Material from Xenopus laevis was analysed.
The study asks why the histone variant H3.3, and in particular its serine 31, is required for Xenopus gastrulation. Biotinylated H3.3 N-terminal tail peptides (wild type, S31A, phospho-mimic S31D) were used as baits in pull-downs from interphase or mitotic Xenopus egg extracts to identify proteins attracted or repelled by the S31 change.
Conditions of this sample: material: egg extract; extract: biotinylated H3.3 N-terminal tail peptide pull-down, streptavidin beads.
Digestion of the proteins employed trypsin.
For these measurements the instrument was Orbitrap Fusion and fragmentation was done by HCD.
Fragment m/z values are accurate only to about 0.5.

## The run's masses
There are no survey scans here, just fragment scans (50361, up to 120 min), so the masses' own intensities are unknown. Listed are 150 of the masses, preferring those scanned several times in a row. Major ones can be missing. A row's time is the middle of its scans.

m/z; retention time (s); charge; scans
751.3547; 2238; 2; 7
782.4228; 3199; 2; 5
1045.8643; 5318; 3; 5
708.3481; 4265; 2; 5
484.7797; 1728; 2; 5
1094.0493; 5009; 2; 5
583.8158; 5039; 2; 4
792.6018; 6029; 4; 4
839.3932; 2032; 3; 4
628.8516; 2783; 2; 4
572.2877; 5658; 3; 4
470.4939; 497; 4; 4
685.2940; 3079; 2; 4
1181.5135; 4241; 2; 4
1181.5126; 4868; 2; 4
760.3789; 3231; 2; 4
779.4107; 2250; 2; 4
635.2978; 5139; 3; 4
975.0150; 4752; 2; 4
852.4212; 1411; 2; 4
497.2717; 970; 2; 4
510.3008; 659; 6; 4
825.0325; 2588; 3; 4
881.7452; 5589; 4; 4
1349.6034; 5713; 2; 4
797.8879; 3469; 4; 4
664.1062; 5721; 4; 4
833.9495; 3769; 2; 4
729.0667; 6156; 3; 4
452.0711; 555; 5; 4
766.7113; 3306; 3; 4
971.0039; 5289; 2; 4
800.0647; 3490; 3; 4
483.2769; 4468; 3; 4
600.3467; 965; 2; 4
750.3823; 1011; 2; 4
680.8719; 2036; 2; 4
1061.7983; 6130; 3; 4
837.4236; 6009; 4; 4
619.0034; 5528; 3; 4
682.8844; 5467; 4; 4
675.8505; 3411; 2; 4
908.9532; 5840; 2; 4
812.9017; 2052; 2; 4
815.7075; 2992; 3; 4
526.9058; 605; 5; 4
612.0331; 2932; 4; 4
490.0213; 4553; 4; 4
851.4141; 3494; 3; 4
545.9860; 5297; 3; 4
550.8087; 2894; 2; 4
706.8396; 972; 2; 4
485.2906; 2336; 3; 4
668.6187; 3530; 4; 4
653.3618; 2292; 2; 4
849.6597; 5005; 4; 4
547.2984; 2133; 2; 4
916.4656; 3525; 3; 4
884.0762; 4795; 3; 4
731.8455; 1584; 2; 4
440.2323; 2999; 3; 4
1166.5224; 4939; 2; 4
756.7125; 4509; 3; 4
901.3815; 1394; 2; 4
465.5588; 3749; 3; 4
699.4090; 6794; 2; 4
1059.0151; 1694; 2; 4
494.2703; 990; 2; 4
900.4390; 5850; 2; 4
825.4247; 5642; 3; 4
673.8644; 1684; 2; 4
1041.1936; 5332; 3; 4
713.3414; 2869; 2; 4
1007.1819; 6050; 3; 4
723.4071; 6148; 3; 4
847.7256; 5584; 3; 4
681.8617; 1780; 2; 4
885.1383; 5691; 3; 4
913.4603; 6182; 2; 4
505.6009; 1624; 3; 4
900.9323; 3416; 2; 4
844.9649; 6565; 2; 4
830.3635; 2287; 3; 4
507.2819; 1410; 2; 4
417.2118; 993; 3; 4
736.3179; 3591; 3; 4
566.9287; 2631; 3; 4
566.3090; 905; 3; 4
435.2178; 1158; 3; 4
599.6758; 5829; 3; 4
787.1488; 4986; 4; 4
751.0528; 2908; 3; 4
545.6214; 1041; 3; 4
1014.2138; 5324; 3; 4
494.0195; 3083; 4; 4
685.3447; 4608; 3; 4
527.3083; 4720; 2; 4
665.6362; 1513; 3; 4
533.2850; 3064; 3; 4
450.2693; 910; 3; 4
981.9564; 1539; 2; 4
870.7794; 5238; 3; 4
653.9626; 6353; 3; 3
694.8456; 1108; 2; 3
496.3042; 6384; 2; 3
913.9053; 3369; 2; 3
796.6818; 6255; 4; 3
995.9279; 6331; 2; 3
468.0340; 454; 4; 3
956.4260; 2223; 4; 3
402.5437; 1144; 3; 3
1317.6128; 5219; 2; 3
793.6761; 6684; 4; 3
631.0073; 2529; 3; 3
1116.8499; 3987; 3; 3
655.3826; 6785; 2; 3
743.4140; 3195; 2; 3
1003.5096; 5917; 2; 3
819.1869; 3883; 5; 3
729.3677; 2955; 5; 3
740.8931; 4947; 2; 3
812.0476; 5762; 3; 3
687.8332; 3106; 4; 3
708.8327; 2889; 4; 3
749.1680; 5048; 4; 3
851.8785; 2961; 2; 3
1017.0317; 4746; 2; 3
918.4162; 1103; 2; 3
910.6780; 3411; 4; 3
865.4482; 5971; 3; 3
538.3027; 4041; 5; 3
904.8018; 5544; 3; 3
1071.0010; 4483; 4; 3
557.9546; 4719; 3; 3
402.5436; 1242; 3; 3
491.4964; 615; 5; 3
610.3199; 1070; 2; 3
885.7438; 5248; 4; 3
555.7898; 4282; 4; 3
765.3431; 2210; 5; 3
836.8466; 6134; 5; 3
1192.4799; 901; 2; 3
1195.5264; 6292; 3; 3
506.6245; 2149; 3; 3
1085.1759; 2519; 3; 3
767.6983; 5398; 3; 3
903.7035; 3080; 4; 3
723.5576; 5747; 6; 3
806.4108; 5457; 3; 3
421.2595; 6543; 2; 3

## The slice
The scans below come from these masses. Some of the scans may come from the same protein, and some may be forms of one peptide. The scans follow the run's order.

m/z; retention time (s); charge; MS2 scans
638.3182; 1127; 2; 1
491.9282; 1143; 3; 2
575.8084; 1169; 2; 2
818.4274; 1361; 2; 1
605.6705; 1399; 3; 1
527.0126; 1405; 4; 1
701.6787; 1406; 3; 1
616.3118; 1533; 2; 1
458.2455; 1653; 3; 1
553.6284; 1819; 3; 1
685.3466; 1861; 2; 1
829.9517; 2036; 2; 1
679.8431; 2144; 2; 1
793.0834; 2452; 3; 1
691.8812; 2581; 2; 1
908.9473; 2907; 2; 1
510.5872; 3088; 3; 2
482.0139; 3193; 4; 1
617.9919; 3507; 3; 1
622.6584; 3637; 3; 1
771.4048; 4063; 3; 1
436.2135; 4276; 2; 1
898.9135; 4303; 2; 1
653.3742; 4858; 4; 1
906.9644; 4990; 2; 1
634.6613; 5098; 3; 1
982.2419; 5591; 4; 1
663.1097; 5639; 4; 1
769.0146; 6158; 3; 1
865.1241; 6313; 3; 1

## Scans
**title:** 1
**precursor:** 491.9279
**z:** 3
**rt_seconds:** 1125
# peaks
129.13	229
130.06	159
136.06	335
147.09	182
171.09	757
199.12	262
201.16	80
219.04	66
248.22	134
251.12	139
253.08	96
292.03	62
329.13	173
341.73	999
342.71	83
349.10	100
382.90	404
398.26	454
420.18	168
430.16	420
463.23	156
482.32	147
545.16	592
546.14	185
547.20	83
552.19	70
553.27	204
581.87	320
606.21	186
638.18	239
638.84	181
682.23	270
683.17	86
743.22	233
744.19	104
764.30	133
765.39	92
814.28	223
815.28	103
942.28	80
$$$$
Putative IDs: {"VVIGYQAHADTATK": "98%"}
Ion assignments:
mz,ion
136.06,immonium Y
147.09,y1
171.09,a2
199.12,b2
248.22,y2
420.18,y4
553.27,y10++
581.87,y11++
606.21,y6
638.18,y12++
743.22,y7
744.19,y7 isotope
814.28,y8
815.28,y8 isotope
942.28,y9

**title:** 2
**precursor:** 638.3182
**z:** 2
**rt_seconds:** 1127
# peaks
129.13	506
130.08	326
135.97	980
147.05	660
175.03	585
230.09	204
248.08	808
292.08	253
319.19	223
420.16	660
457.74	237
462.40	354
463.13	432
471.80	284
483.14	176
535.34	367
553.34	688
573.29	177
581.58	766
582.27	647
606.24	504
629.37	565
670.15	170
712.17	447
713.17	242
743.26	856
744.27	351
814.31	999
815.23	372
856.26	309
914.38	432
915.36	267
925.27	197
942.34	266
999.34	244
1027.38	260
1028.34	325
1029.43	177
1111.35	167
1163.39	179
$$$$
Compared with scan 1, the neutral mass is about 198.14 Da lighter. Shared peaks include that scan's y2, y4, y6, y7, y8, y9, y10++ and y11++.
Putative IDs: {"IGYQAHADTATK": "99%"}
Ion assignments:
mz,ion
135.97,immonium Y
147.05,y1
230.09,y2-H2O
248.08,y2
319.19,y3
420.16,y4
471.80,y9++
535.34,y5
553.34,y10++
581.58,y11++
606.24,y6
629.37,precursor-H2O++
670.15,b6
743.26,y7
744.27,y7 isotope
814.31,y8
815.23,y8 isotope
856.26,b8
925.27,y9-NH3
942.34,y9
1028.34,b10
1029.43,b10 isotope
1111.35,b11-H2O

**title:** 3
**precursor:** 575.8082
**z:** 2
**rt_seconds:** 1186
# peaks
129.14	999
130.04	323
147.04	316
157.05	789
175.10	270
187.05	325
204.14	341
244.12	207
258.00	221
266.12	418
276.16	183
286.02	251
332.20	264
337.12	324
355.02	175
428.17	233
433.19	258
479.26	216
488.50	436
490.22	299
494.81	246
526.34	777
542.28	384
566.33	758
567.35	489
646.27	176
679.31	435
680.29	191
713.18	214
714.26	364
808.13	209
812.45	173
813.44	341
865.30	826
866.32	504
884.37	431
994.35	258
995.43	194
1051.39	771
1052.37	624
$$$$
Putative IDs: {"VGEGELSFKGK": "99%"}
Ion assignments:
mz,ion
129.14,a2 or y1-H2O
147.04,y1
157.05,b2
204.14,y2
258.00,a3
286.02,b3
332.20,y3
433.19,y8++
479.26,y4
526.34,y10++
566.33,y5
679.31,y6
680.29,y6 isotope
808.13,y7
865.30,y8
866.32,y8 isotope
994.35,y9
995.43,y9 isotope
1051.39,y10
1052.37,y10 isotope

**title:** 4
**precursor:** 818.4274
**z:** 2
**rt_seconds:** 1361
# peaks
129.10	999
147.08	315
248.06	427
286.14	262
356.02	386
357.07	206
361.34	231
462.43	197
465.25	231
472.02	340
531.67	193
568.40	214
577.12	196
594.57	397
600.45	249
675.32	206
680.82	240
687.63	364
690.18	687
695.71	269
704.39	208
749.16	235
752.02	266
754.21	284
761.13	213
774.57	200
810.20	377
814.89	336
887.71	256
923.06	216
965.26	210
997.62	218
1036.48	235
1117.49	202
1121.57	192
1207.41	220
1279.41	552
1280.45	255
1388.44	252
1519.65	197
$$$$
Putative IDs: {"DIKDKASETADTITK": "99%"}
Ion assignments:
mz,ion
129.10,y1-H2O
147.08,y1
248.06,y2
361.34,y3
462.43,y4
472.02,b4
577.12,y5
600.45,b5
704.39,y13++
749.16,y7
752.02,y14-H2O++
761.13,y14++
810.20,precursor-NH3++
965.26,y9
1036.48,y10
1279.41,y12
1280.45,y12 isotope
1388.44,b13

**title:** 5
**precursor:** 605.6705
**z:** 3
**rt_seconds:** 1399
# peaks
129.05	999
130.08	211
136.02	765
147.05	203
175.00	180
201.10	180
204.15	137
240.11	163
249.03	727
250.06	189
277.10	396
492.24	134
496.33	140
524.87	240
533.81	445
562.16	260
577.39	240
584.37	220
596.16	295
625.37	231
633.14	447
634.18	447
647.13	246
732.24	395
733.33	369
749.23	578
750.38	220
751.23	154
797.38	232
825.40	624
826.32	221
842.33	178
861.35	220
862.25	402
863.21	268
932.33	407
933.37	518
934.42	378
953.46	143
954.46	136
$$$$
Putative IDs: {"RIILEAEKIDGGSTQGK": "99%"}
Ion assignments:
mz,ion
129.05,a1 or y1-H2O
136.02,b2++
147.05,y1
204.15,y2
496.33,b4
524.87,b9-H2O++
533.81,b9++
596.16,y12++
625.37,b5
749.23,y8
750.38,y8 isotope
797.38,a7 or b15-H2O++
825.40,b7
826.32,b7 isotope
862.25,y9
863.21,y9 isotope
953.46,b8

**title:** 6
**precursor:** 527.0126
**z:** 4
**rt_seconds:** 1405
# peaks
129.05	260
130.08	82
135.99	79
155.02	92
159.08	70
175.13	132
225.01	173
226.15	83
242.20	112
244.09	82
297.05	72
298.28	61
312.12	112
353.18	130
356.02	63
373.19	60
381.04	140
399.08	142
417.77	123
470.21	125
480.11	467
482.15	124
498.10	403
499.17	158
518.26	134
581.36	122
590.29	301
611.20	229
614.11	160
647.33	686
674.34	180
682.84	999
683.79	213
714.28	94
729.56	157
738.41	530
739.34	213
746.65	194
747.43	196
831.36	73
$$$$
Putative IDs: {"SHSSVIQANESEEVRQFR via the M+2 peak": "99%"}
Ion assignments:
mz,ion
175.13,y1
225.01,b2
297.05,b6-H2O++
312.12,b3
353.18,y5++
381.04,b4-H2O
399.08,b4
417.77,y6++
470.21,a5
480.11,b5-H2O
482.15,y7++
498.10,b5
499.17,b5 isotope
518.26,b10-H2O++
581.36,y9-H2O++
590.29,y9++
611.20,b6
647.33,y10++
682.84,y11++
746.65,y12++

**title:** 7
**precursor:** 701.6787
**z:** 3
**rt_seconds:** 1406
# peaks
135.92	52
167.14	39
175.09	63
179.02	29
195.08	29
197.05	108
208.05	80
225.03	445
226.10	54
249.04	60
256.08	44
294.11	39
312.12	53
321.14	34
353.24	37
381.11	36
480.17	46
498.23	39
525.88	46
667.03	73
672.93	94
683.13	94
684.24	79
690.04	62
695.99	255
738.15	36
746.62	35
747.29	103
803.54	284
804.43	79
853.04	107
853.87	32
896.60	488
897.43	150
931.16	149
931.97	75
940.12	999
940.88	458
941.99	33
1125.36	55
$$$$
Putative IDs: {"SHSSVIQANESEEVRQFR": "99%"}
Ion assignments:
mz,ion
175.09,y1
197.05,a2
208.05,b2-NH3
225.03,b2
294.11,b3-H2O
312.12,b3
353.24,y5++
381.11,b4-H2O
480.17,b5-H2O
498.23,b5
525.88,y8++
672.93,y17+++
683.13,y11++
695.99,precursor-H2O+++
747.29,y12++
803.54,y13++
853.04,y14++
896.60,y15++
931.16,y16-H2O++
940.12,y16++

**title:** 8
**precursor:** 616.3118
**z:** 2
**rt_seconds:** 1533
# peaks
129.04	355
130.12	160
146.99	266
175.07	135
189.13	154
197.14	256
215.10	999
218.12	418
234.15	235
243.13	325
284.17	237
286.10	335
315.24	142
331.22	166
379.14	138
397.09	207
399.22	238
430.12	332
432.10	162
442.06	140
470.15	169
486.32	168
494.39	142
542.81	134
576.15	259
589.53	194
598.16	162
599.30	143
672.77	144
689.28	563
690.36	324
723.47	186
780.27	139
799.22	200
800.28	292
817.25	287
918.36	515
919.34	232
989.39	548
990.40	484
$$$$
Putative IDs: {"ELATQLNDEAK": "99%"}
Ion assignments:
mz,ion
129.04,y1-H2O
146.99,y1
215.10,a2
218.12,y2
243.13,b2
286.10,a3
397.09,b4-H2O
486.32,y9-H2O++
542.81,y10-H2O++
576.15,y5
689.28,y6
690.36,y6 isotope
800.28,y7-NH3
817.25,y7
918.36,y8
919.34,y8 isotope
989.39,y9

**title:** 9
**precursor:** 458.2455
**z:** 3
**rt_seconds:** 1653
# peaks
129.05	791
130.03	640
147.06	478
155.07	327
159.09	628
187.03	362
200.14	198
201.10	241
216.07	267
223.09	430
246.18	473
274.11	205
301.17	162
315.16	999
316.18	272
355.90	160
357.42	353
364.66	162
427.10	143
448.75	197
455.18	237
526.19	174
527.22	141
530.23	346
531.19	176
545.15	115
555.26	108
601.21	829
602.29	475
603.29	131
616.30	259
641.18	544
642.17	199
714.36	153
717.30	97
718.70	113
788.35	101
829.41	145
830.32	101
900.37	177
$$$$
Putative IDs: {"QASWADIASKPAK": "99%"}
Ion assignments:
mz,ion
129.05,y1-H2O
147.06,y1
159.09,immonium W
200.14,b2 or y2-H2O
201.10,y2-NH3 or y6+++
301.17,y6++ or y9+++
315.16,y3
357.42,y7++
455.18,b4-H2O
526.19,b5-H2O
530.23,y5
601.21,y6
714.36,y7
829.41,y8
900.37,y9

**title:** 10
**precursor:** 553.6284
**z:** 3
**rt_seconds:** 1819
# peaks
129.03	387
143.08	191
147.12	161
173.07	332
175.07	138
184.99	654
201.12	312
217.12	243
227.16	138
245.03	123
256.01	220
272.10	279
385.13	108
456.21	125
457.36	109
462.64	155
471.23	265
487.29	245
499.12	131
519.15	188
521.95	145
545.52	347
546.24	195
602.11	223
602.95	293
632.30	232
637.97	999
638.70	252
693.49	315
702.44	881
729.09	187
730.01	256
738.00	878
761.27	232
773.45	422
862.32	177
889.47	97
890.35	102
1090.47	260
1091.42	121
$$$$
Putative IDs: {"(+42.01)-AAAEALSNKELSREK": "99%"}
Ion assignments:
mz,ion
129.03,y1-H2O
147.12,y1
184.99,b2
256.01,b3
385.13,b4
519.15,y4
545.52,y9++
602.11,y10++
632.30,y5
637.97,y11++
693.49,y12-H2O++
702.44,y12++
738.00,y13++
761.27,y6
773.45,y14++
889.47,y7
1090.47,y9
1091.42,y9 isotope

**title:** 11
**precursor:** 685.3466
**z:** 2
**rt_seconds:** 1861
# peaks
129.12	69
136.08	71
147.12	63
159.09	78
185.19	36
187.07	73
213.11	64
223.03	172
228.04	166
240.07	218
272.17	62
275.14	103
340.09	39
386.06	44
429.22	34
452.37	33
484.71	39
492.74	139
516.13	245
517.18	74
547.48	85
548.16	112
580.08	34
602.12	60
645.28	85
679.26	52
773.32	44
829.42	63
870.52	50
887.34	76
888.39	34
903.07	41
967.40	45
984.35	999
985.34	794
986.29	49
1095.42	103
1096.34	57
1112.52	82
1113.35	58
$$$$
Putative IDs: {"ASVQPNQEPFPR": "99%"}
Ion assignments:
mz,ion
159.09,b2
240.07,b3-H2O
272.17,y2
386.06,b4
492.74,y8++
516.13,y4
517.18,y4 isotope
580.08,b6-NH3
645.28,y5
773.32,y6
887.34,y7
888.39,y7 isotope
967.40,y8-NH3
984.35,y8
985.34,y8 isotope
1095.42,y9-NH3
1096.34,y9-NH3 isotope
1112.52,y9
1113.35,y9 isotope

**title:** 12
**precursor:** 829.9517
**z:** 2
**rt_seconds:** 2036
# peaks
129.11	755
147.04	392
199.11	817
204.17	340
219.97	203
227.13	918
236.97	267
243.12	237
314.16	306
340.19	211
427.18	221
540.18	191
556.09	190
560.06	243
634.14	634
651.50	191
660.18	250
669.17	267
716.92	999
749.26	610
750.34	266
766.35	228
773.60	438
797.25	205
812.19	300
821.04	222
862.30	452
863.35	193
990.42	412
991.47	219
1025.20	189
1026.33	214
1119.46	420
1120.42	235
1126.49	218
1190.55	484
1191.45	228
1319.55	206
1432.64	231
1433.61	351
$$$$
Against scan 5, the neutral mass is about 156.10 Da lighter. Recurring here: that scan's y1, y2, y8 and y9. Moved by the same mass: scan 5's b4 to 340.19 (b3 here), b7 to 669.17 (b6 here), b8 to 797.25 (b7 here).
Putative IDs: {"IILEAEKIDGGSTQGK": "99%"}
Ion assignments:
mz,ion
129.11,y1-H2O
147.04,y1
199.11,a2
204.17,y2
227.13,b2
314.16,y3-H2O
340.19,b3
540.18,b5
560.06,y11++ or y6-NH3
634.14,y7
660.18,y13++
669.17,b6
716.92,y14++
749.26,y8
750.34,y8 isotope
773.60,y15++
797.25,b7
821.04,precursor-H2O++
862.30,y9
863.35,y9 isotope
990.42,y10
991.47,y10 isotope
1119.46,y11
1120.42,y11 isotope
1190.55,y12
1191.45,y12 isotope
1319.55,y13
1432.64,y14

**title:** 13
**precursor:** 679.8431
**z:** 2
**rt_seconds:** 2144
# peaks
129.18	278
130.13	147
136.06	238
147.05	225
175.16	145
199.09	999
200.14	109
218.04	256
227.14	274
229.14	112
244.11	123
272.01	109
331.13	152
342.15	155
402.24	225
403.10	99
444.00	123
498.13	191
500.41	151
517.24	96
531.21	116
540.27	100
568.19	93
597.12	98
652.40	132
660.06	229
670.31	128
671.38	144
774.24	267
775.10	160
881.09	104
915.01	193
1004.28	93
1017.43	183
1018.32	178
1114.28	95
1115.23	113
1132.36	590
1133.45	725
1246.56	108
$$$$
Putative IDs: {"LLDNENEEALAK": "99%"}
Ion assignments:
mz,ion
147.05,y1
199.09,a2
218.04,y2
227.14,b2
331.13,y3
342.15,b3
402.24,y4
531.21,y5
568.19,b5-NH3
774.24,y7
775.10,y7 isotope
1017.43,y9
1132.36,y10

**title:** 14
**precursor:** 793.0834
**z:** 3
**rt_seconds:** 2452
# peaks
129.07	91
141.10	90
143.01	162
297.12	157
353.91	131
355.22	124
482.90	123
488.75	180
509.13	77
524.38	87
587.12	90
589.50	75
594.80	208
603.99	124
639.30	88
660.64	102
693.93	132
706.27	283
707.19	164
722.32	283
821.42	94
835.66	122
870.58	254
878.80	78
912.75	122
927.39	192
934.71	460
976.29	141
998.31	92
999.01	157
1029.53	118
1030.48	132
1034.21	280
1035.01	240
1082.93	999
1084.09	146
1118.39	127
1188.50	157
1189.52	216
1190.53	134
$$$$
Putative IDs: {"AAAPAQQGRPLQPQEQPFLSSR": "45%", "AAAPAQQGRPIQPQEQPFLSSR": "45%"}
Ion assignments for the leading candidate:
mz,ion
143.01,b2
594.80,y10++
706.27,y6
707.19,y6 isotope
722.32,y19+++
870.58,y15++
934.71,y16++
999.01,y17++
1034.21,y18++
1082.93,y19++
1118.39,y20++
1188.50,y10
1189.52,b12
1190.53,b12 isotope

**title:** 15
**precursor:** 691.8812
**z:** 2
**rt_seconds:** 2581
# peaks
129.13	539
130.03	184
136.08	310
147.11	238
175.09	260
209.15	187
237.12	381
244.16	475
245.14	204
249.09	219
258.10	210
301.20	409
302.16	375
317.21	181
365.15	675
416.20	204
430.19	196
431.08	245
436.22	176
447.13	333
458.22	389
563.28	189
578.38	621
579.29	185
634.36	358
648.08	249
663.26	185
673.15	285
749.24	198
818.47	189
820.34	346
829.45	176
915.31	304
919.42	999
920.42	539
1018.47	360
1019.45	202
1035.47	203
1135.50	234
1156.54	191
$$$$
Putative IDs: {"VQHVVADAGAFLR": "99%"}
Ion assignments:
mz,ion
175.09,y1
365.15,b3
436.22,a4
447.13,b4-NH3
563.28,y5 or b5
578.38,y11++
634.36,y6
749.24,y7 or b7
820.34,y8
919.42,y9
920.42,y9 isotope
1018.47,y10
1019.45,y10 isotope

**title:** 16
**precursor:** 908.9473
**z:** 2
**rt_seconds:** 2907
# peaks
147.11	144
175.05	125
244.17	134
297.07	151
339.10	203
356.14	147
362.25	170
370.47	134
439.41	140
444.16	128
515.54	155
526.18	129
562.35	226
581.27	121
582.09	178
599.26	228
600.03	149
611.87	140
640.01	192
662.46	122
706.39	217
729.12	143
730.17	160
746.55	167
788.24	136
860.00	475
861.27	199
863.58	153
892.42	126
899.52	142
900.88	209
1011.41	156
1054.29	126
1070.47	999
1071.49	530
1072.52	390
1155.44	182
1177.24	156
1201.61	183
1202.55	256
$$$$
Putative IDs: {"QSSANQMPLNLAAESQK": "90%"}
Ion assignments:
mz,ion
147.11,y1
356.14,b4-H2O
362.25,y3
562.35,y5
599.26,b6-NH3
730.17,b7-NH3
746.55,y7
860.00,y8
1070.47,y10
1201.61,y11

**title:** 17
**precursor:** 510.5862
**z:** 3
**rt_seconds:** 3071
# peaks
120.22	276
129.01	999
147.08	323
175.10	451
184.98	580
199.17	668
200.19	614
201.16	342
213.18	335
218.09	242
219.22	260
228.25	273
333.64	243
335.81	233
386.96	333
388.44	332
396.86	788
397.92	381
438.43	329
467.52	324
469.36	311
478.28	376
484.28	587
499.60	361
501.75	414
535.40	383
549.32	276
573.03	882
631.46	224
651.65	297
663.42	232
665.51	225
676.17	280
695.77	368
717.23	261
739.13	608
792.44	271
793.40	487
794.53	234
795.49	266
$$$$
Putative IDs: not identified

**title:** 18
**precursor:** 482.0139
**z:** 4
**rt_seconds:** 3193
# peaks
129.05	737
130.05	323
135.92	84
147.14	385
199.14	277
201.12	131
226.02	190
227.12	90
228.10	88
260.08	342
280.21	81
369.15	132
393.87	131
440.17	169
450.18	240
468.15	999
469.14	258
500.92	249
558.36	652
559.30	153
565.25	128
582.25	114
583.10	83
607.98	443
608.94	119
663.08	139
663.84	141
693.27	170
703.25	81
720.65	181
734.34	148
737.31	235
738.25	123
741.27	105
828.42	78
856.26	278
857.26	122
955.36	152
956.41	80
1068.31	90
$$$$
Putative IDs: {"EEKVPQVDVDRAVAELK": "99%"}
Ion assignments:
mz,ion
129.05,y1-H2O
147.14,y1
260.08,y2
280.21,y5++
369.15,b3-H2O
393.87,y7++
468.15,b4-H2O
469.14,b4-H2O isotope
500.92,y9++
558.36,y10++
565.25,b5-H2O
607.98,y11++
663.08,y12-H2O++
693.27,b6-H2O
720.65,y13++

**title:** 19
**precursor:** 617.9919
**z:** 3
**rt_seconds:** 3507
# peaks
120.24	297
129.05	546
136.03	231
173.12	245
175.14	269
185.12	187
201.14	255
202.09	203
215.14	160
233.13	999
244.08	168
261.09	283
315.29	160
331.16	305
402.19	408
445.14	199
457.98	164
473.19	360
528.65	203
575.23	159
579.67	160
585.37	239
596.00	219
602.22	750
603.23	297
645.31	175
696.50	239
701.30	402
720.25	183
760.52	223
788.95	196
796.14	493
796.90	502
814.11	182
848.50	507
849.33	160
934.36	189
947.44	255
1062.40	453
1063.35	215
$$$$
Putative IDs: {"FIAENSKDVFVEAAGVR": "99%"}
Ion assignments:
mz,ion
175.14,y1
233.13,a2
261.09,b2
331.16,y3
402.19,y4
473.19,y5
575.23,b5
596.00,y11++
602.22,y6
603.23,y6 isotope
645.31,b6-NH3
696.50,y13++
701.30,y7
796.90,y15++
848.50,y8
849.33,y8 isotope
947.44,y9
1062.40,y10
1063.35,y10 isotope

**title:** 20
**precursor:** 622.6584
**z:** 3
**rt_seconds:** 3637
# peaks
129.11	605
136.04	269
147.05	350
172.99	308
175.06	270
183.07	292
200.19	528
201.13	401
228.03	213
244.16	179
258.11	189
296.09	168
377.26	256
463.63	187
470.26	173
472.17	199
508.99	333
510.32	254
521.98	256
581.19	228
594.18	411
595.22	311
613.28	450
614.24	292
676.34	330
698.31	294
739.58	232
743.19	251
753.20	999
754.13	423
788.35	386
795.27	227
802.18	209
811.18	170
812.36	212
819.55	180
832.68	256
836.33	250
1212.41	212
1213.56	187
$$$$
Putative IDs: {"NLTVILSDASVPGEGEHK": "90%"}
Ion assignments:
mz,ion
129.11,y1-H2O
147.05,y1
200.19,a2
228.03,b2
377.26,y7++
470.26,y4
581.19,y5-H2O
753.20,y7
754.13,y7 isotope
1212.41,y12
1213.56,y12 isotope

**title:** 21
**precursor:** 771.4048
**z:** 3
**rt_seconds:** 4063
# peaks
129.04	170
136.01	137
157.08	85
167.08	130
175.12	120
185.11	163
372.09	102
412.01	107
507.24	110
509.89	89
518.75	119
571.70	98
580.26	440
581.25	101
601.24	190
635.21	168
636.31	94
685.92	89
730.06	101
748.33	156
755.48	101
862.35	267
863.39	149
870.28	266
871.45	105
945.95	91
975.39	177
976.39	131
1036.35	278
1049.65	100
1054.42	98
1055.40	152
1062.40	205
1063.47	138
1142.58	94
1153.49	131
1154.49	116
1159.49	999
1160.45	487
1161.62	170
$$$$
Putative IDs: {"ASNVKTPGDPSVPSLNLQNAFR": "99%"}
Ion assignments:
mz,ion
157.08,y1-H2O
175.12,y1
372.09,b4
507.24,y4
518.75,b11-H2O++
580.26,y10++
601.24,b6
635.21,y5
748.33,y6
862.35,y7
863.39,y7 isotope
870.28,b9
871.45,b9 isotope
975.39,y8
976.39,y8 isotope
1054.42,b11
1062.40,y9
1063.47,y9 isotope
1142.58,y10-NH3
1153.49,b12
1154.49,b12 isotope
1159.49,y10
1160.45,y10 isotope

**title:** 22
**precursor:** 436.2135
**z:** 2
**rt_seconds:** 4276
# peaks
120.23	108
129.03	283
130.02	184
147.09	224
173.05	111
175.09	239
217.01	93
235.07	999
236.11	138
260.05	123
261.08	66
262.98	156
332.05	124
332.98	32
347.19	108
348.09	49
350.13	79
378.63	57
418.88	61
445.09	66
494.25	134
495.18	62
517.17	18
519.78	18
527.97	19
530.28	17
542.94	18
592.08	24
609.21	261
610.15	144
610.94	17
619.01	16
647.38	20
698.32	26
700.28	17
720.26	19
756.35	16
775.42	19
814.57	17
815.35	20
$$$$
Putative IDs: {"DFDFSLK": "99%"}
Ion assignments:
mz,ion
120.23,immonium F
129.03,y1-H2O
147.09,y1
235.07,a2
260.05,y2
262.98,b2
347.19,y3
350.13,a3
378.63,y6++
494.25,y4
609.21,y5

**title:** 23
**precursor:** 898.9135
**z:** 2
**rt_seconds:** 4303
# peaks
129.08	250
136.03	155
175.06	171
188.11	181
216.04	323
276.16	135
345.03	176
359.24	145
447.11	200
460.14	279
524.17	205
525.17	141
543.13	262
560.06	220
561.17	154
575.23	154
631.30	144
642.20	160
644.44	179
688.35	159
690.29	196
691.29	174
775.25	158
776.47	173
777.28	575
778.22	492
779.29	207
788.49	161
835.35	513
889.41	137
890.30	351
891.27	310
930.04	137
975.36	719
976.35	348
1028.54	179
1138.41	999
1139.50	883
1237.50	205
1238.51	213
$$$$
Putative IDs: {"NTDNDVYGDDLDTLVK": "99%"}
Ion assignments:
mz,ion
129.08,y1-H2O
136.03,immonium Y
188.11,a2
216.04,b2
359.24,y3
460.14,y4
543.13,b5-NH3
560.06,b5
575.23,y5
642.20,b6-NH3
688.35,y6
975.36,y9
976.35,y9 isotope
1138.41,y10
1139.50,y10 isotope
1237.50,y11

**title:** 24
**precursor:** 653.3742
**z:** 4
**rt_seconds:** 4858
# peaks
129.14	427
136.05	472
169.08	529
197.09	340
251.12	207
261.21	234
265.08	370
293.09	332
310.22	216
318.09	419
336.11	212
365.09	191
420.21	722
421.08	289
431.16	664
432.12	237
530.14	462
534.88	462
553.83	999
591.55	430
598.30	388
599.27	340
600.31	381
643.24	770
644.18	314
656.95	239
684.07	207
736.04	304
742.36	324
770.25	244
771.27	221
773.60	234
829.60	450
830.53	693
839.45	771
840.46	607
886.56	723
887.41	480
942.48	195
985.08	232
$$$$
Putative IDs: {"YELHNLLDKPQLHGIPVLVLGNK": "99%"}
Ion assignments:
mz,ion
136.05,immonium Y
261.21,y2
265.08,a2
293.09,b2
318.09,y3
431.16,y4
432.12,y4 isotope
530.14,y5
534.88,b13+++
553.83,b14+++
591.55,b15+++
643.24,y6
644.18,y6 isotope
656.95,b17+++
736.04,y20+++
742.36,y7
770.25,b6
773.60,y21+++
839.45,y8
886.56,b15++

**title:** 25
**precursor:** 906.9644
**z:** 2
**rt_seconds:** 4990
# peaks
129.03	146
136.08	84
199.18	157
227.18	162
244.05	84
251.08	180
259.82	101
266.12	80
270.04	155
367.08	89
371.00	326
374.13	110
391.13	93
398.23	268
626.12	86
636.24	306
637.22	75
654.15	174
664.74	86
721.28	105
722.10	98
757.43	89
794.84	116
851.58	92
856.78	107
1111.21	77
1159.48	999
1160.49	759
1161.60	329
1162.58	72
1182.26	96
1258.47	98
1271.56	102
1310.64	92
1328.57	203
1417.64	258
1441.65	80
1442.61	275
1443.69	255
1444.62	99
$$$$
Compared with scan 21, the neutral mass is about 499.28 Da lighter. The peaks in common include that scan's y10. Shifted by that mass: that scan's b9 to 371.00 (b4 here), b12 to 654.15 (b7 here).
Putative IDs: {"TPGDPSVPSLNLQNAFR": "90%"}
Ion assignments:
mz,ion
371.00,b4
626.12,a7
636.24,b7-H2O
637.22,b7-H2O isotope
654.15,b7
856.78,y16++
1159.48,y10
1160.49,y10 isotope
1258.47,y11
1328.57,y12-NH3
1442.61,y13
1443.69,y13 isotope

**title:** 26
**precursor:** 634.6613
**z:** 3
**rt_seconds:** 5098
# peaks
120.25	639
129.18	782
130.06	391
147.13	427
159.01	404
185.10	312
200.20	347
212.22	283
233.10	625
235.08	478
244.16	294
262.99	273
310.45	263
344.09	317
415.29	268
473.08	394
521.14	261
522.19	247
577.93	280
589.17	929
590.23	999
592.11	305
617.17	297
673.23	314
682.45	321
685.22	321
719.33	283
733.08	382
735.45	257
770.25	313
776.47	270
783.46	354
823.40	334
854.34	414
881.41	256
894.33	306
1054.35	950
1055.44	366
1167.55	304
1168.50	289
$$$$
Putative IDs: {"FDTSVNALSIATMEFKK": "99%"}
Ion assignments:
mz,ion
120.25,immonium F
129.18,y1-H2O
147.13,y1
235.08,a2
262.99,b2
682.45,y5
735.45,b7
770.25,y14++
783.46,y6
854.34,y7
1054.35,y9
1055.44,y9 isotope
1167.55,y10

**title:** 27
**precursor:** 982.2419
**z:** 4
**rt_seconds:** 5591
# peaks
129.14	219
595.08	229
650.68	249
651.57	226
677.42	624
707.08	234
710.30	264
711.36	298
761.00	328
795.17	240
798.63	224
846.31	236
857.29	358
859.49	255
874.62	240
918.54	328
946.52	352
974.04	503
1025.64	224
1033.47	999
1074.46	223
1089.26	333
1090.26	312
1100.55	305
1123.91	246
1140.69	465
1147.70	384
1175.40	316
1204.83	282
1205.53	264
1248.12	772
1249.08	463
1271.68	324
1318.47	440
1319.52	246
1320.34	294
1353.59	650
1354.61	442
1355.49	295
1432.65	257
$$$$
Putative IDs: {"SSVGEHIYGGSDELSDDITQQQLLPGVKDPNLWTVK": "90%"}
Ion assignments:
mz,ion
595.08,b12++
650.68,b13-H2O++
677.42,y12++
710.30,b7
857.29,y7
874.62,b17++
918.54,y16++
1033.47,y18++
1074.46,b11
1089.26,y19++
1100.55,y9
1204.83,y21++
1248.12,y22++
1318.47,b13
1319.52,b13 isotope
1353.59,y12
1354.61,y12 isotope

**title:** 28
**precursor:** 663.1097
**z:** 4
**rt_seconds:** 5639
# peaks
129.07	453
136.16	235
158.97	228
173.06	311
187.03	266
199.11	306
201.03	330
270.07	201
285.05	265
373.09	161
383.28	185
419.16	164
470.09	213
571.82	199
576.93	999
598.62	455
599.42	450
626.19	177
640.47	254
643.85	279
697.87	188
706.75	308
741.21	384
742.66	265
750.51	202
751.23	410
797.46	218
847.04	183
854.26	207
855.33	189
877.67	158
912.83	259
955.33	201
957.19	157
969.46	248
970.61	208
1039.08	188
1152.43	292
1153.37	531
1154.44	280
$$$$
Putative IDs: {"WTLPSGVESVLLSKPPSNIFQGHR": "90%"}
Ion assignments:
mz,ion
158.97,immonium W
201.03,b3++
270.07,b2-H2O
373.09,a3
576.93,y10++
626.19,y5-H2O
741.21,b7 or y13++
750.51,y21+++
797.46,y14++
847.04,y15++
854.26,y7-NH3
955.33,y17++
957.19,b9
1152.43,y10

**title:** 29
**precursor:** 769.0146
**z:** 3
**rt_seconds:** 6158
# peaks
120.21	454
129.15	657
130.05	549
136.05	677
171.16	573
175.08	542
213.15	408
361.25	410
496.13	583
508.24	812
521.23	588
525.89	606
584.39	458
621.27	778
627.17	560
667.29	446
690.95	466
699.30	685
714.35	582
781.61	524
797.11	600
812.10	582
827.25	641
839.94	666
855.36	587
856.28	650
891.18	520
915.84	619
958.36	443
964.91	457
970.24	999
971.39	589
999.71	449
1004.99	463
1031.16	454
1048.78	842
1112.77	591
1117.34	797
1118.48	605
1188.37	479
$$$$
Putative IDs: {"SASHLMSEDTEFDSFLFWR": "99%"}
Ion assignments:
mz,ion
175.08,y1
361.25,y2
496.13,b5
508.24,y3
621.27,y4
627.17,b6
714.35,b7
839.94,y13++
855.36,y6
958.36,b9
970.24,y7
971.39,y7 isotope
1117.34,y8
1118.48,y8 isotope
1188.37,b11

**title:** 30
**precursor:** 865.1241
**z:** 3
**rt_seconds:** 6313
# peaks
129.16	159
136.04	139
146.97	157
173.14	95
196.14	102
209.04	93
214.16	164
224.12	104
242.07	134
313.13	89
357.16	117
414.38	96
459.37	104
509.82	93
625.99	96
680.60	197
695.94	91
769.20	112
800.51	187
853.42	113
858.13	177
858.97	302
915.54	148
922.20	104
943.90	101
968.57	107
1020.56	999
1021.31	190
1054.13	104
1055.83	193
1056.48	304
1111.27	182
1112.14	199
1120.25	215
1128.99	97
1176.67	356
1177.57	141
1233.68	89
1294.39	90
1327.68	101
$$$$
Putative IDs: {"QLLQAPLDDAQEILQNRFPMPR": "90%"}
Ion assignments:
mz,ion
214.16,a2
224.12,b2-H2O
242.07,b2
459.37,y7++
800.51,y13++
858.13,y14++
858.97,precursor-H2O+++
915.54,y15++
1020.56,y17++
1056.48,y18++
1111.27,y19-H2O++
1120.25,y19++
1176.67,y20++

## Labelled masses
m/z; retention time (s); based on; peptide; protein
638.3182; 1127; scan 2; IGYQAHADTATK; Eukaryotic translation initiation factor 4E type 1B (A0A974HRS2)
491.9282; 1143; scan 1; VVIGYQAHADTATK; Eukaryotic translation initiation factor 4E type 1B (A0A974HRS2)
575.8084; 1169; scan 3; VGEGELSFKGK; rangap1.L
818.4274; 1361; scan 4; DIKDKASETADTITK; reep5.L
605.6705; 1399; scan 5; RIILEAEKIDGGSTQGK; rheb.S
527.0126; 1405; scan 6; SHSSVIQANESEEVRQFR via the M+2 peak; capns2.L
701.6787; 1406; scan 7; SHSSVIQANESEEVRQFR; capns2.L
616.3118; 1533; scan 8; ELATQLNDEAK; supt16h
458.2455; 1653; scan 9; QASWADIASKPAK; ythdf2.S
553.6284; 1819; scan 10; (+42.01)-AAAEALSNKELSREK; Eukaryotic translation initiation factor 4E type 1B (A0A974HRS2)
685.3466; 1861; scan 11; ASVQPNQEPFPR; sec31b.L
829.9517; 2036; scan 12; IILEAEKIDGGSTQGK; rheb.S
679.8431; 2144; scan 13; LLDNENEEALAK; cpt2
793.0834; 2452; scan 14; AAAPAQQGRPLQPQEQPFLSSR (I or L uncertain); sec23a.S
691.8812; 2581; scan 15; VQHVVADAGAFLR; nob1.S
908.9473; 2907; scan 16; QSSANQMPLNLAAESQK; sec16a.S
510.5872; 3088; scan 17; unlabelled; -
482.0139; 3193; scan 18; EEKVPQVDVDRAVAELK; gars1.L
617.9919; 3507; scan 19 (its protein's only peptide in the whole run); FIAENSKDVFVEAAGVR; Queuosine 5'-phosphate N-glycosylase/hydrolase (A0A974BZI5) (rests on one peptide)
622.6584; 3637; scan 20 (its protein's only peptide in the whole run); NLTVILSDASVPGEGEHK; xrn2.L (rests on one peptide)
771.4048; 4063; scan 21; ASNVKTPGDPSVPSLNLQNAFR; supt16h
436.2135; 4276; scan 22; DFDFSLK; ythdf2.S
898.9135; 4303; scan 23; NTDNDVYGDDLDTLVK; snw1.L
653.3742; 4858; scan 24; YELHNLLDKPQLHGIPVLVLGNK; arl10b.L
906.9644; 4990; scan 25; TPGDPSVPSLNLQNAFR; supt16h
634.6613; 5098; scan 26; FDTSVNALSIATMEFKK; cpt2
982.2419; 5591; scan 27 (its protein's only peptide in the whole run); SSVGEHIYGGSDELSDDITQQQLLPGVKDPNLWTVK; supt5h.S (rests on one peptide)
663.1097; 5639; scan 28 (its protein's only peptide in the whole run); WTLPSGVESVLLSKPPSNIFQGHR; von Willebrand factor A domain-containing protein 5A (A0A974DWS4) (rests on one peptide)
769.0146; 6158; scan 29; SASHLMSEDTEFDSFLFWR; nob1.S
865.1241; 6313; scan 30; QLLQAPLDDAQEILQNRFPMPR; sec23a.S

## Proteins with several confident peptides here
- Scans 1, 2 and 10: 3 peptides of Eukaryotic translation initiation factor 4E type 1B (XELAEV_18021360mg, A0A974HRS2). These scans cover residues 2-16 and 193-206 of its 217 residues.
- Scans 5 and 12: 2 peptides of GTP-binding protein Rheb (rheb.S, A0A1L8FQH6). These scans cover residues 162-178 of its 184 residues.
- Scans 8, 21 and 25: 3 peptides of FACT complex subunit SPT16 (supt16h, Q9W603). These scans cover residues 482-492 and 604-625 of its 1035 residues.
- Scans 9 and 22: 2 peptides of YTH domain-containing family protein (ythdf2.S, Q6NTK2). These scans cover residues 213-225 and 320-326 of its 494 residues.
- Scans 13 and 26: 2 peptides of Carnitine O-palmitoyltransferase 2, mitochondrial (cpt2, Q7ZXE1). These scans cover residues 308-319 and 436-452 of its 659 residues.
- Scans 14 and 30: 2 peptides of Protein transport protein SEC23 (sec23a.S, A0A1L8G1U5). These scans cover residues 209-230 and 685-706 of its 767 residues.
- Scans 15 and 29: 2 peptides of RNA-binding protein NOB1 (nob1.S, Q6VEU0). These scans cover residues 13-25 and 161-179 of its 442 residues.